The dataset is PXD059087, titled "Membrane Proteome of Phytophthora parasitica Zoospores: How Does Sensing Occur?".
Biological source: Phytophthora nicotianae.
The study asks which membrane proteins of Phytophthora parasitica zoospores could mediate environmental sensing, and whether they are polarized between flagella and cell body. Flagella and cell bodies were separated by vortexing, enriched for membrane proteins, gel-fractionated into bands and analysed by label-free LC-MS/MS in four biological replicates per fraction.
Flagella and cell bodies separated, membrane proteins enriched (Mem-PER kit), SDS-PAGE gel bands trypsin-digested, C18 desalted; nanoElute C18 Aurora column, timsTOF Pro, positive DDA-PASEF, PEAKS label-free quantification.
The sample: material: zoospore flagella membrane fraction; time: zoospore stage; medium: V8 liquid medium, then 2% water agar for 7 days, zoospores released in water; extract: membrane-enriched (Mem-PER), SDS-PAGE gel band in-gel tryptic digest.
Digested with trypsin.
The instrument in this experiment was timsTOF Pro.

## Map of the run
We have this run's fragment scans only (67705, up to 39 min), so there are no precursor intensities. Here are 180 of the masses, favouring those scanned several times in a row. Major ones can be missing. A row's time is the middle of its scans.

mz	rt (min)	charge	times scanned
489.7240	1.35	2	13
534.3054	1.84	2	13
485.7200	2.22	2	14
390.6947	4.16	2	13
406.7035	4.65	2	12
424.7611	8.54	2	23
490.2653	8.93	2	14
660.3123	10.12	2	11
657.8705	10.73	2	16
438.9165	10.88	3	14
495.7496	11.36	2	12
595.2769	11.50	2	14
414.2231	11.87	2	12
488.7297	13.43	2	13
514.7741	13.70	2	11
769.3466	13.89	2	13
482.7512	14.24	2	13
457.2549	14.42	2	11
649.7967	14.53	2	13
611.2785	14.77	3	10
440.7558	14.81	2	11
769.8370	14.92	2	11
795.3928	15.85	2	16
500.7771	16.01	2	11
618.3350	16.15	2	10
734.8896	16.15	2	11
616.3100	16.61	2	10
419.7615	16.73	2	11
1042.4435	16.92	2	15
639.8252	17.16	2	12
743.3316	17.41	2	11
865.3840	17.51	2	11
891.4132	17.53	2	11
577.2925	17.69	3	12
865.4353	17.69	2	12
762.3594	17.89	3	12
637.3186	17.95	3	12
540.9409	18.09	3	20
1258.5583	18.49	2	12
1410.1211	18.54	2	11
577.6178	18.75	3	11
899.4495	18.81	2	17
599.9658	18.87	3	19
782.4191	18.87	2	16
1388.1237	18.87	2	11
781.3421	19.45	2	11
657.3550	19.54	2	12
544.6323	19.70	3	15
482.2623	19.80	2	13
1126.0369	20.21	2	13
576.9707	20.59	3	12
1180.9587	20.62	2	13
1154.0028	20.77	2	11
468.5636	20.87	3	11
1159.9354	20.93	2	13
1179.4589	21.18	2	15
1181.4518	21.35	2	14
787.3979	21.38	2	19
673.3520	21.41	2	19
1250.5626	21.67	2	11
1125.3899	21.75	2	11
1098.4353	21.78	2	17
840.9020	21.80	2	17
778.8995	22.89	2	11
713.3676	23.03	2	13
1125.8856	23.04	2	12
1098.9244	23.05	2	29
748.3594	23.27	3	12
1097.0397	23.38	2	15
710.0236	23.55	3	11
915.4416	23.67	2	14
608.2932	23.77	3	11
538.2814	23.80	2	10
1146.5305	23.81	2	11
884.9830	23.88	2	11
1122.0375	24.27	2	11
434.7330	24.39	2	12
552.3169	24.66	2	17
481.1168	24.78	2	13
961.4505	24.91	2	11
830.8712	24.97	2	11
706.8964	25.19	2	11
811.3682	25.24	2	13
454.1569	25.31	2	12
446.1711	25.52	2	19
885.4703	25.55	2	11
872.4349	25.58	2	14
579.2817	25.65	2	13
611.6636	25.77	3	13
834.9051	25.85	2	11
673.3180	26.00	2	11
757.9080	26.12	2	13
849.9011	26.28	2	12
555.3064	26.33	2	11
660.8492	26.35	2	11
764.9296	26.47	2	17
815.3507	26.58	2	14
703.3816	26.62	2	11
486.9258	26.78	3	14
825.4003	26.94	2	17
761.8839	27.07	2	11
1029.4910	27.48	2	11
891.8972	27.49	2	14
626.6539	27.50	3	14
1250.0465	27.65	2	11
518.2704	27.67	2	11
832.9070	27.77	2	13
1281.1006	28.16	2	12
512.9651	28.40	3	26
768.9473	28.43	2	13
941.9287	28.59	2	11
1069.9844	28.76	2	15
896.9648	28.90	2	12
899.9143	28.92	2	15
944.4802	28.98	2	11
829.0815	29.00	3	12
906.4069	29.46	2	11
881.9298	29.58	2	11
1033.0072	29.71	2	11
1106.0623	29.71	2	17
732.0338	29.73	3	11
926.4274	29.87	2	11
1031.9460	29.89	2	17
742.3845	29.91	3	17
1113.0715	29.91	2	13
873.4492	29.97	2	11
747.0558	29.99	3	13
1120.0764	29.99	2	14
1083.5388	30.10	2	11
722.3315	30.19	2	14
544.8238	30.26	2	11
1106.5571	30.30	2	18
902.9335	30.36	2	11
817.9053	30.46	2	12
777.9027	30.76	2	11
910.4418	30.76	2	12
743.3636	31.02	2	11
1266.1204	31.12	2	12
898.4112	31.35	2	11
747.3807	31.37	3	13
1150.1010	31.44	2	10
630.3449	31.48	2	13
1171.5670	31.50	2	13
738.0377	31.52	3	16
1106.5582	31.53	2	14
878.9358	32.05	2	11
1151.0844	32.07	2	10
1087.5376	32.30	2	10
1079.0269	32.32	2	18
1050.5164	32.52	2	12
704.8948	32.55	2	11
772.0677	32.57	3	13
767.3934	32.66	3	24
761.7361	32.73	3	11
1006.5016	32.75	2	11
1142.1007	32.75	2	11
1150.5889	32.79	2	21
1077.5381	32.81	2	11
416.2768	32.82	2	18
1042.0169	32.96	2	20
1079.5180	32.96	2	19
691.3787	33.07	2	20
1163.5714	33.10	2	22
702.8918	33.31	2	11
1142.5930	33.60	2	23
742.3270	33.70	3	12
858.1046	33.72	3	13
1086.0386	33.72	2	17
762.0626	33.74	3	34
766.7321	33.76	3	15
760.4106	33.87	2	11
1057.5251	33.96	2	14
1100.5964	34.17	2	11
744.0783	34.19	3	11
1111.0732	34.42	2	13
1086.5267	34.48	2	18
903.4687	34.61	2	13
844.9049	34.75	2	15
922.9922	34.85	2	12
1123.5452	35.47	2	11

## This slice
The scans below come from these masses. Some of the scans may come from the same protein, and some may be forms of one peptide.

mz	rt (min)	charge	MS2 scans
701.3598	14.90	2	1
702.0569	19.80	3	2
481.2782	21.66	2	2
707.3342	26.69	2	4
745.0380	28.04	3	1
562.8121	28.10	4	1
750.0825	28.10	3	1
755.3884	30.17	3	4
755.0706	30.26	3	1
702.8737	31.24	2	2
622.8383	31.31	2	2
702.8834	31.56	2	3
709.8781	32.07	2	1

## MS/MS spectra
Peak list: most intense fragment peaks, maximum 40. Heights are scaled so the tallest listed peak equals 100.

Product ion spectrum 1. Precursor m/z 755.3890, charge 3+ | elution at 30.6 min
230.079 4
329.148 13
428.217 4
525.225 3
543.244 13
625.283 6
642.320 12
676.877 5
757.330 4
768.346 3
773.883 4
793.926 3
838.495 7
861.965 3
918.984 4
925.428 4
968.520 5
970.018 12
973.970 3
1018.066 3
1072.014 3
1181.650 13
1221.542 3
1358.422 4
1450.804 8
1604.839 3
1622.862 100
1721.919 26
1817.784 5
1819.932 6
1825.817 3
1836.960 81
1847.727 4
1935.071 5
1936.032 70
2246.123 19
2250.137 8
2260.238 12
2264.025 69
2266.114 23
Identified fragments: [(838.495, "y8"), (1181.650, "y11"), (1450.804, "y14"), (1622.862, "y16"), (1721.919, "y17"), (1836.960, "y18"), (918.984, "y18 2+"), (1936.032, "y19"), (968.520, "y19 2+"), (1018.066, "y20 2+"), (230.079, "b2"), (329.148, "b3"), (428.217, "b4"), (543.244, "b5"), (642.320, "b6"), (757.330, "b7"), (1604.839, "y16-H2O"), (1819.932, "y18-NH3"), (525.225, "b5-H2O"), (625.283, "b6-NH3")]
Call: DNVVDVN[Deamidated]GVGINQTSALHLAAR (fair)
Source protein: AGC/RSK/RSK-UNCLASSIFIED protein kinase (L917_15977, W2KGA2), if the peptide is right

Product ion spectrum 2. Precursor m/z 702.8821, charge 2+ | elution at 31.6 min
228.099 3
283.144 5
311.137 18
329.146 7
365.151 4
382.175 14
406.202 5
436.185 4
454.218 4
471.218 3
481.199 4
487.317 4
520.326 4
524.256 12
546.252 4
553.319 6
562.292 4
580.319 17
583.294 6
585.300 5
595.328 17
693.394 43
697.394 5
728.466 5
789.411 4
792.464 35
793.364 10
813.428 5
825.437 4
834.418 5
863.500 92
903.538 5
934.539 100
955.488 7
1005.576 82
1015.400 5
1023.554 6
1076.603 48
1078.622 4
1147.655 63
Identified fragments: [(693.394, "y5"), (792.464, "y6"), (863.500, "y7"), (934.539, "y8"), (1005.576, "y9"), (1076.603, "y10"), (1147.655, "y11"), (329.146, "b3"), (471.218, "b5"), (562.292, "y4-H2O"), (311.137, "b3-H2O"), (382.175, "b4-H2O")]
Call: EQAAAAAVIEYIR (firm)
Source protein: Calponin-homology (CH) domain-containing protein (L917_13444, W2KQA4)

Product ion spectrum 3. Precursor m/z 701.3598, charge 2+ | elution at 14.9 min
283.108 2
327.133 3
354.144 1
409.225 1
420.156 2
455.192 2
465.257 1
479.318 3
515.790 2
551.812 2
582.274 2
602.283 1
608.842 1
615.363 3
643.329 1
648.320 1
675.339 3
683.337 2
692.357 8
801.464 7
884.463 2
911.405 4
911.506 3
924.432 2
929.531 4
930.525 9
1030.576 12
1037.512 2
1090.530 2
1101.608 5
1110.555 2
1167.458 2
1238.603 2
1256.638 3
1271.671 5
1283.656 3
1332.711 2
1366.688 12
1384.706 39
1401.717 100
Identified fragments: [(615.363, "y5"), (801.464, "y7"), (929.531, "y8"), (465.257, "y8 2+"), (1030.576, "y9"), (515.790, "y9 2+"), (1101.608, "y10"), (924.432, "b9"), (1037.512, "b10"), (911.506, "y8-H2O"), (283.108, "b3-H2O"), (354.144, "b4-H2O"), (455.192, "b5-H2O"), (1090.530, "b11-H2O"), (1238.603, "b12-NH3"), (692.357, "precursor-H2O 2+"), (1401.717, "precursor")]
Call: EGNATQVSHLAFK (firm)
Source protein: AGC/RSK/RSK-UNCLASSIFIED protein kinase (L917_15977, W2KGA2)

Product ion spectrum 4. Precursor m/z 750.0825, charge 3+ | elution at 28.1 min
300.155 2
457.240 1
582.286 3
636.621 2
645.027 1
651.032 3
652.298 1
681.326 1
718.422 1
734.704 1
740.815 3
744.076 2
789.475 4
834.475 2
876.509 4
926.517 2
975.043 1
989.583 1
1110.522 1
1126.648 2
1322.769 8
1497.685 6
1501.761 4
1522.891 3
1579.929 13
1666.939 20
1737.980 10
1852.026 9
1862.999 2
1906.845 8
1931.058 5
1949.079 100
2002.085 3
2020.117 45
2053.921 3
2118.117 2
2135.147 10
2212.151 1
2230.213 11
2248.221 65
Identified fragments: [(789.475, "y7"), (876.509, "y8"), (989.583, "y9"), (1126.648, "y10"), (1322.769, "y12"), (1522.891, "y14"), (1579.929, "y15"), (1666.939, "y16"), (1737.980, "y17"), (1852.026, "y18"), (926.517, "y18 2+"), (1949.079, "y19"), (975.043, "y19 2+"), (2020.117, "y20"), (2135.147, "y21"), (300.155, "b3"), (582.286, "b6"), (1931.058, "y19-H2O"), (2002.085, "y20-H2O"), (2118.117, "y21-NH3"), (652.298, "b7-NH3"), (744.076, "precursor-H2O 3+"), (2248.221, "precursor")]
Call: IDAPNASGSLPVHLSPIGHPIR (firm)
Source protein: AGC/RSK/RSK-UNCLASSIFIED protein kinase (L917_15977, W2KGA2)

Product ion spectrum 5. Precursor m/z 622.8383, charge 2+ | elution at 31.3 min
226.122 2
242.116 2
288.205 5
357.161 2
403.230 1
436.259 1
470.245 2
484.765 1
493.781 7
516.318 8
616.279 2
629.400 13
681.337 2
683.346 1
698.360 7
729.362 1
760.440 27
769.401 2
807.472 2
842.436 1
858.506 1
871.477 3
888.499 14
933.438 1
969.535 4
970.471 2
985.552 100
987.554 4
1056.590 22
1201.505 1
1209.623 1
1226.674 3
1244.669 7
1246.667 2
Identified fragments: [(288.205, "y2"), (403.230, "y3"), (516.318, "y4"), (629.400, "y5"), (760.440, "y6"), (888.499, "y7"), (985.552, "y8"), (1056.590, "y9"), (616.279, "b6"), (729.362, "b7"), (871.477, "y7-NH3"), (484.765, "y8-NH3 2+"), (242.116, "b3-H2O"), (1244.669, "precursor"), (357.161, "internal PQM"), (470.245, "internal PQMI"), (698.360, "internal PQMILD")]
Call: STAPQMILDLR (firm)
Source protein: AGC/RSK/RSK-UNCLASSIFIED protein kinase (L917_15977, W2KGA2)

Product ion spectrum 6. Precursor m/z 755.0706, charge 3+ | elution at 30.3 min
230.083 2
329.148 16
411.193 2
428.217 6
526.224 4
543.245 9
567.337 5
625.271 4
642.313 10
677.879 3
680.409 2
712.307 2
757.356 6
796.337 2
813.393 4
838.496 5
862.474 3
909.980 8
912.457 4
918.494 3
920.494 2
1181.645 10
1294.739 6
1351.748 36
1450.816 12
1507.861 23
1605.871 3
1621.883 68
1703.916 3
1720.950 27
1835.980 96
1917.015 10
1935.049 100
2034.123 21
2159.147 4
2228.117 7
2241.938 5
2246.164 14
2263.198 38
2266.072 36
Identified fragments: [(567.337, "y5"), (838.496, "y8"), (1181.645, "y11"), (1294.739, "y12"), (1351.748, "y13"), (1450.816, "y14"), (1507.861, "y15"), (1621.883, "y16"), (1720.950, "y17"), (1835.980, "y18"), (918.494, "y18 2+"), (1935.049, "y19"), (2034.123, "y20"), (329.148, "b3"), (428.217, "b4"), (543.245, "b5"), (642.313, "b6"), (912.457, "b9"), (1703.916, "y17-NH3"), (909.980, "y18-NH3 2+"), (411.193, "b4-NH3"), (526.224, "b5-NH3"), (2263.198, "precursor")]
Call: DNVVDVNGVGINQTSALHLAAR (firm)
Source protein: AGC/RSK/RSK-UNCLASSIFIED protein kinase (L917_15977, W2KGA2)

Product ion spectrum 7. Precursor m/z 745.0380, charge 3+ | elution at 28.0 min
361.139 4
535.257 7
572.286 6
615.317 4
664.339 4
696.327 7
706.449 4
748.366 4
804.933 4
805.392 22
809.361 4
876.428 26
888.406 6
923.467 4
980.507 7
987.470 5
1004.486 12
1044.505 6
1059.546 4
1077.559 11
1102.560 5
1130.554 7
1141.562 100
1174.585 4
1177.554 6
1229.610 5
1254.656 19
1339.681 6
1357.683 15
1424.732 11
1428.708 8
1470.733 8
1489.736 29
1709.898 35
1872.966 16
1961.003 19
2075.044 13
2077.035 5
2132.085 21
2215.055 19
Identified fragments: [(535.257, "y4"), (748.366, "y6"), (805.392, "y7"), (876.428, "y8"), (1004.486, "y9"), (1174.585, "y11"), (1424.732, "y13"), (804.933, "y15 2+"), (1709.898, "y16"), (1872.966, "y17"), (980.507, "y18 2+"), (2075.044, "y19"), (2132.085, "y20"), (361.139, "b4"), (809.361, "b8"), (1130.554, "b11"), (1229.610, "b12"), (615.317, "b12 2+"), (1357.683, "b13"), (1428.708, "b14"), (987.470, "y9-NH3"), (1339.681, "b13-H2O"), (1102.560, "a11")]
Call: TGDSYTALHIAVQAGNVEC[Carbamidomethyl]VK (firm)
Source protein: AGC/RSK/RSK-UNCLASSIFIED protein kinase (L917_15977, W2KGA2)

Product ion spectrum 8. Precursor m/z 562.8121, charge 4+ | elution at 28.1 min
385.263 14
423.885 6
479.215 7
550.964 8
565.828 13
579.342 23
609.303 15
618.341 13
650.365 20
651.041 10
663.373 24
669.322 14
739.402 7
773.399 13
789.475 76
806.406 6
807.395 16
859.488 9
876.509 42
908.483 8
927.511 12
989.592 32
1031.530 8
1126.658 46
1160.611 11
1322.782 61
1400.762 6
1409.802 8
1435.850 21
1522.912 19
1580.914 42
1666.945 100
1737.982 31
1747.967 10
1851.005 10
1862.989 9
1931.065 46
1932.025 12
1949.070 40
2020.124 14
Same neutral mass as scan 4, at another charge and at about the same time. The peaks in common include scan 4's y9, y10, y12, y14, y16, y17, y19 and y20.
Identified fragments: [(385.263, "y3"), (579.342, "y5"), (789.475, "y7"), (876.509, "y8"), (989.592, "y9"), (1126.658, "y10"), (1322.782, "y12"), (1435.850, "y13"), (1522.912, "y14"), (1666.945, "y16"), (1737.982, "y17"), (1949.070, "y19"), (650.365, "y19 3+"), (2020.124, "y20"), (669.322, "b7"), (859.488, "y8-NH3"), (1931.065, "y19-H2O"), (1932.025, "y19-NH3")]
Call: IDAPNASGSLPVHLSPIGHPIR (firm)
Source protein: AGC/RSK/RSK-UNCLASSIFIED protein kinase (L917_15977, W2KGA2)

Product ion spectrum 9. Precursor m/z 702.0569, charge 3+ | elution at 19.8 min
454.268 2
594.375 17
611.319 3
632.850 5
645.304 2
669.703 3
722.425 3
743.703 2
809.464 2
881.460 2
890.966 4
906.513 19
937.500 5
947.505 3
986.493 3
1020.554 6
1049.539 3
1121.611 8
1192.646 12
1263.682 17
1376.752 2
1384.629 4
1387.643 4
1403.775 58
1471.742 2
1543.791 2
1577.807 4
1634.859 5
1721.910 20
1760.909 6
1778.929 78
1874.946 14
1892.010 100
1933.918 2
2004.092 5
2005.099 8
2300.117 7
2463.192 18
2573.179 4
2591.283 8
Identified fragments: [(594.375, "y5"), (722.425, "y6"), (809.464, "y7"), (906.513, "y8"), (1020.554, "y9"), (1121.611, "y10"), (1192.646, "y11"), (1263.682, "y12"), (1376.752, "y13"), (1634.859, "y16"), (1721.910, "y17"), (1778.929, "y18"), (1892.010, "y19"), (2005.099, "y20"), (1760.909, "y18-H2O"), (881.460, "y18-NH3 2+"), (1874.946, "y19-NH3"), (937.500, "y19-H2O 2+")]
Call: VLLGSGSNLAATNPSQPPKPR (firm)
Source protein: AGC/RSK/RSK-UNCLASSIFIED protein kinase (L917_15977, W2KGA2)

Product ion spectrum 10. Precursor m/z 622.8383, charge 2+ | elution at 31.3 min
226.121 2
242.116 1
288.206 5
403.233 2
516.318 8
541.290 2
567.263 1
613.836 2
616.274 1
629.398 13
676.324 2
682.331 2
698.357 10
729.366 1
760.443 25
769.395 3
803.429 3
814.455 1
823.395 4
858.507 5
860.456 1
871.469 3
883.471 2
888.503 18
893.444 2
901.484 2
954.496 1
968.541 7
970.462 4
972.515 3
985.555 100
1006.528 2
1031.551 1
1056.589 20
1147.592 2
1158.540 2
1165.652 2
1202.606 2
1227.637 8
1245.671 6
Same precursor as scan 5 and at about the same time. The peaks in common include that scan's y2, y3, y4, y5, y6, y7, y8 and y9.
Identified fragments: [(288.206, "y2"), (403.233, "y3"), (516.318, "y4"), (629.398, "y5"), (760.443, "y6"), (888.503, "y7"), (985.555, "y8"), (1056.589, "y9"), (616.274, "b6"), (729.366, "b7"), (871.469, "y7-NH3"), (968.541, "y8-NH3"), (242.116, "b3-H2O"), (613.836, "precursor-H2O 2+"), (226.121, "internal PQ"), (698.357, "internal PQMILD")]
Call: STAPQMILDLR (firm)
Source protein: AGC/RSK/RSK-UNCLASSIFIED protein kinase (L917_15977, W2KGA2)

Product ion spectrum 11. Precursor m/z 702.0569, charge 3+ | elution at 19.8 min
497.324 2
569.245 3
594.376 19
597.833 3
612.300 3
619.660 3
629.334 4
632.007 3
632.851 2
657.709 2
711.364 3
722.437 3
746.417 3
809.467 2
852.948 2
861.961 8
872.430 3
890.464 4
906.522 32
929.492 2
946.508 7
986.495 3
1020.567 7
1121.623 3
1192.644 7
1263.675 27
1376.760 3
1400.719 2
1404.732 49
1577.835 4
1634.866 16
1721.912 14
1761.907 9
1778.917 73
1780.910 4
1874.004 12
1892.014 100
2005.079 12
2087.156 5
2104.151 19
Same precursor as scan 9 and at about the same time. Shared peaks include scan 9's y11, y12, y13, y16, y17, y18, y19 and y20.
Identified fragments: [(497.324, "y4"), (594.376, "y5"), (722.437, "y6"), (809.467, "y7"), (906.522, "y8"), (1020.567, "y9"), (1121.623, "y10"), (1192.644, "y11"), (1263.675, "y12"), (1376.760, "y13"), (1577.835, "y15"), (1634.866, "y16"), (1721.912, "y17"), (1778.917, "y18"), (1892.014, "y19"), (946.508, "y19 2+"), (2005.079, "y20"), (852.948, "y17-NH3 2+"), (1761.907, "y18-NH3"), (1874.004, "y19-H2O"), (711.364, "b8-NH3"), (2104.151, "precursor")]
Call: VLLGSGSNLAATNPSQPPKPR (firm)
Source protein: AGC/RSK/RSK-UNCLASSIFIED protein kinase (L917_15977, W2KGA2)

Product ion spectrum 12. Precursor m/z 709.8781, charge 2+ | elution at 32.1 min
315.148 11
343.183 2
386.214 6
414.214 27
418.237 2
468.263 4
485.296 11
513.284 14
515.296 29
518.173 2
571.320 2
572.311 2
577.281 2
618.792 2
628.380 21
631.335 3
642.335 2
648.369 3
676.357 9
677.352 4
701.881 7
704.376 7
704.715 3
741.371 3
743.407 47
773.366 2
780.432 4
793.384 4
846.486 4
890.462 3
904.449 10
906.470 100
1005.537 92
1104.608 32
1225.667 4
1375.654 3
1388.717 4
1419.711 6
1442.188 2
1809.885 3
Identified fragments: [(418.237, "y4"), (515.296, "y5"), (628.380, "y6"), (743.407, "y7"), (906.470, "y8"), (1005.537, "y9"), (1104.608, "y10"), (315.148, "b3"), (414.214, "b4"), (513.284, "b5"), (904.449, "b8"), (773.366, "b7-H2O")]
Call: AGWVVYDLPATAR (firm)
Source protein: Calponin-homology (CH) domain-containing protein (L917_13444, W2KQA4)

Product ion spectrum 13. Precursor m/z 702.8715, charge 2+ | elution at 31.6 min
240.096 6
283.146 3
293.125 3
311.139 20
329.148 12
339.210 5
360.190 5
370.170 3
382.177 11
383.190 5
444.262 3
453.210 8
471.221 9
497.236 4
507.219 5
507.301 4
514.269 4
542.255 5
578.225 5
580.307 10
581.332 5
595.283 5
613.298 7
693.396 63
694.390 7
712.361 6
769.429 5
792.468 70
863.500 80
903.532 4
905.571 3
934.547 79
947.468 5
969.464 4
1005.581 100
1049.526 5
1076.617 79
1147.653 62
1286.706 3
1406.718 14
The same precursor as scan 2 and at about the same time. Recurring here: that scan's b5, y5, y6, y7, y8, y9, y10 and y11.
Identified fragments: [(580.307, "y4"), (693.396, "y5"), (792.468, "y6"), (863.500, "y7"), (934.547, "y8"), (1005.581, "y9"), (1076.617, "y10"), (1147.653, "y11"), (329.148, "b3"), (471.221, "b5"), (542.255, "b6"), (613.298, "b7"), (712.361, "b8"), (240.096, "b2-H2O"), (311.139, "b3-H2O"), (382.177, "b4-H2O"), (453.210, "b5-H2O"), (595.283, "b7-H2O")]
Call: EQAAAAAVIEYIR (good)
Source protein: Calponin-homology (CH) domain-containing protein (L917_13444, W2KQA4)

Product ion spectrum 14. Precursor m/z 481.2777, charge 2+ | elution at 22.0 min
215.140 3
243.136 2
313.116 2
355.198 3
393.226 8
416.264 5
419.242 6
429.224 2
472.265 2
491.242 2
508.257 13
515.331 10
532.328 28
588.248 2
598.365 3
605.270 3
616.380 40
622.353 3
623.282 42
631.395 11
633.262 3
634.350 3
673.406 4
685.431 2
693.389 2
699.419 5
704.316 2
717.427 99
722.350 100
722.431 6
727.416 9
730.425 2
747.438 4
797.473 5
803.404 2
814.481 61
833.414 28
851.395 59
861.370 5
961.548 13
Identified fragments: [(416.264, "y3"), (515.331, "y4"), (616.380, "y5"), (717.427, "y6"), (814.481, "y7"), (598.365, "y5-H2O"), (699.419, "y6-H2O"), (961.548, "precursor")]
Call: FPTTVQLR (firm)
Source protein: Calponin-homology (CH) domain-containing protein (L917_13444, W2KQA4)

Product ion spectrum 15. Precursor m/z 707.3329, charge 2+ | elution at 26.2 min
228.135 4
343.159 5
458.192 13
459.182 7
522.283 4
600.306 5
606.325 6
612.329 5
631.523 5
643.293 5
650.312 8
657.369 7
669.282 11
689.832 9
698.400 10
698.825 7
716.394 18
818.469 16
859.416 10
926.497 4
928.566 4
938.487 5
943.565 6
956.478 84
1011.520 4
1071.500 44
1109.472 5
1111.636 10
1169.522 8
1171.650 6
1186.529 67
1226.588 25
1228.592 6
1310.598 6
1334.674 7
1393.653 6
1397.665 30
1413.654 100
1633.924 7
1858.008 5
Identified fragments: [(657.369, "y5"), (859.416, "y7"), (956.478, "y8"), (1071.500, "y9"), (1186.529, "y10"), (650.312, "y11 2+"), (228.135, "b2"), (343.159, "b3"), (458.192, "b4"), (1169.522, "y10-NH3"), (698.825, "precursor-NH3 2+"), (1413.654, "precursor")]
Call: NLDDPSDTFVYK (firm)
Source protein: Uncharacterized protein (L915_00261, W2HRS3)

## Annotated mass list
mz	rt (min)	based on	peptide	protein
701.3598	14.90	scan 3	EGNATQVSHLAFK	AGC/RSK/RSK-UNCLASSIFIED protein kinase (W2KGA2)
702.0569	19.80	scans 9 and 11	VLLGSGSNLAATNPSQPPKPR	AGC/RSK/RSK-UNCLASSIFIED protein kinase (W2KGA2)
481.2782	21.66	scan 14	FPTTVQLR	Calponin-homology (CH) domain-containing protein (W2KQA4)
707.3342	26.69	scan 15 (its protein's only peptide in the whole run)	NLDDPSDTFVYK	Uncharacterized protein (W2HRS3) (rests on one peptide)
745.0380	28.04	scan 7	TGDSYTALHIAVQAGNVEC[Carbamidomethyl]VK	AGC/RSK/RSK-UNCLASSIFIED protein kinase (W2KGA2)
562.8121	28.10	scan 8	IDAPNASGSLPVHLSPIGHPIR	AGC/RSK/RSK-UNCLASSIFIED protein kinase (W2KGA2)
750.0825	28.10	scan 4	IDAPNASGSLPVHLSPIGHPIR	AGC/RSK/RSK-UNCLASSIFIED protein kinase (W2KGA2)
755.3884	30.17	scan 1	DNVVDVN[Deamidated]GVGINQTSALHLAAR (uncertain)	AGC/RSK/RSK-UNCLASSIFIED protein kinase (W2KGA2), if the peptide is right
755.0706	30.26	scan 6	DNVVDVNGVGINQTSALHLAAR	AGC/RSK/RSK-UNCLASSIFIED protein kinase (W2KGA2)
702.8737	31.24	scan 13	EQAAAAAVIEYIR	Calponin-homology (CH) domain-containing protein (W2KQA4)
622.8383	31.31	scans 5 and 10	STAPQMILDLR	AGC/RSK/RSK-UNCLASSIFIED protein kinase (W2KGA2)
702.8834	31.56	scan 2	EQAAAAAVIEYIR	Calponin-homology (CH) domain-containing protein (W2KQA4)
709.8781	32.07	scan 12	AGWVVYDLPATAR	Calponin-homology (CH) domain-containing protein (W2KQA4)

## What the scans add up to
- Scans 2, 12, 13 and 14: 3 peptides of Calponin-homology (CH) domain-containing protein (L917_13444, W2KQA4). These scans cover residues 774-786, 1392-1404 and 1427-1434 of its 1591 residues.
- Scans 3, 4, 5, 6, 7, 8, 9, 10 and 11: 6 peptides of AGC/RSK/RSK-UNCLASSIFIED protein kinase (L917_15977, W2KGA2). These scans cover residues 311-321, 348-369, 390-410, 452-494 and 501-513 of its 906 residues. Scan 1 may belong here too.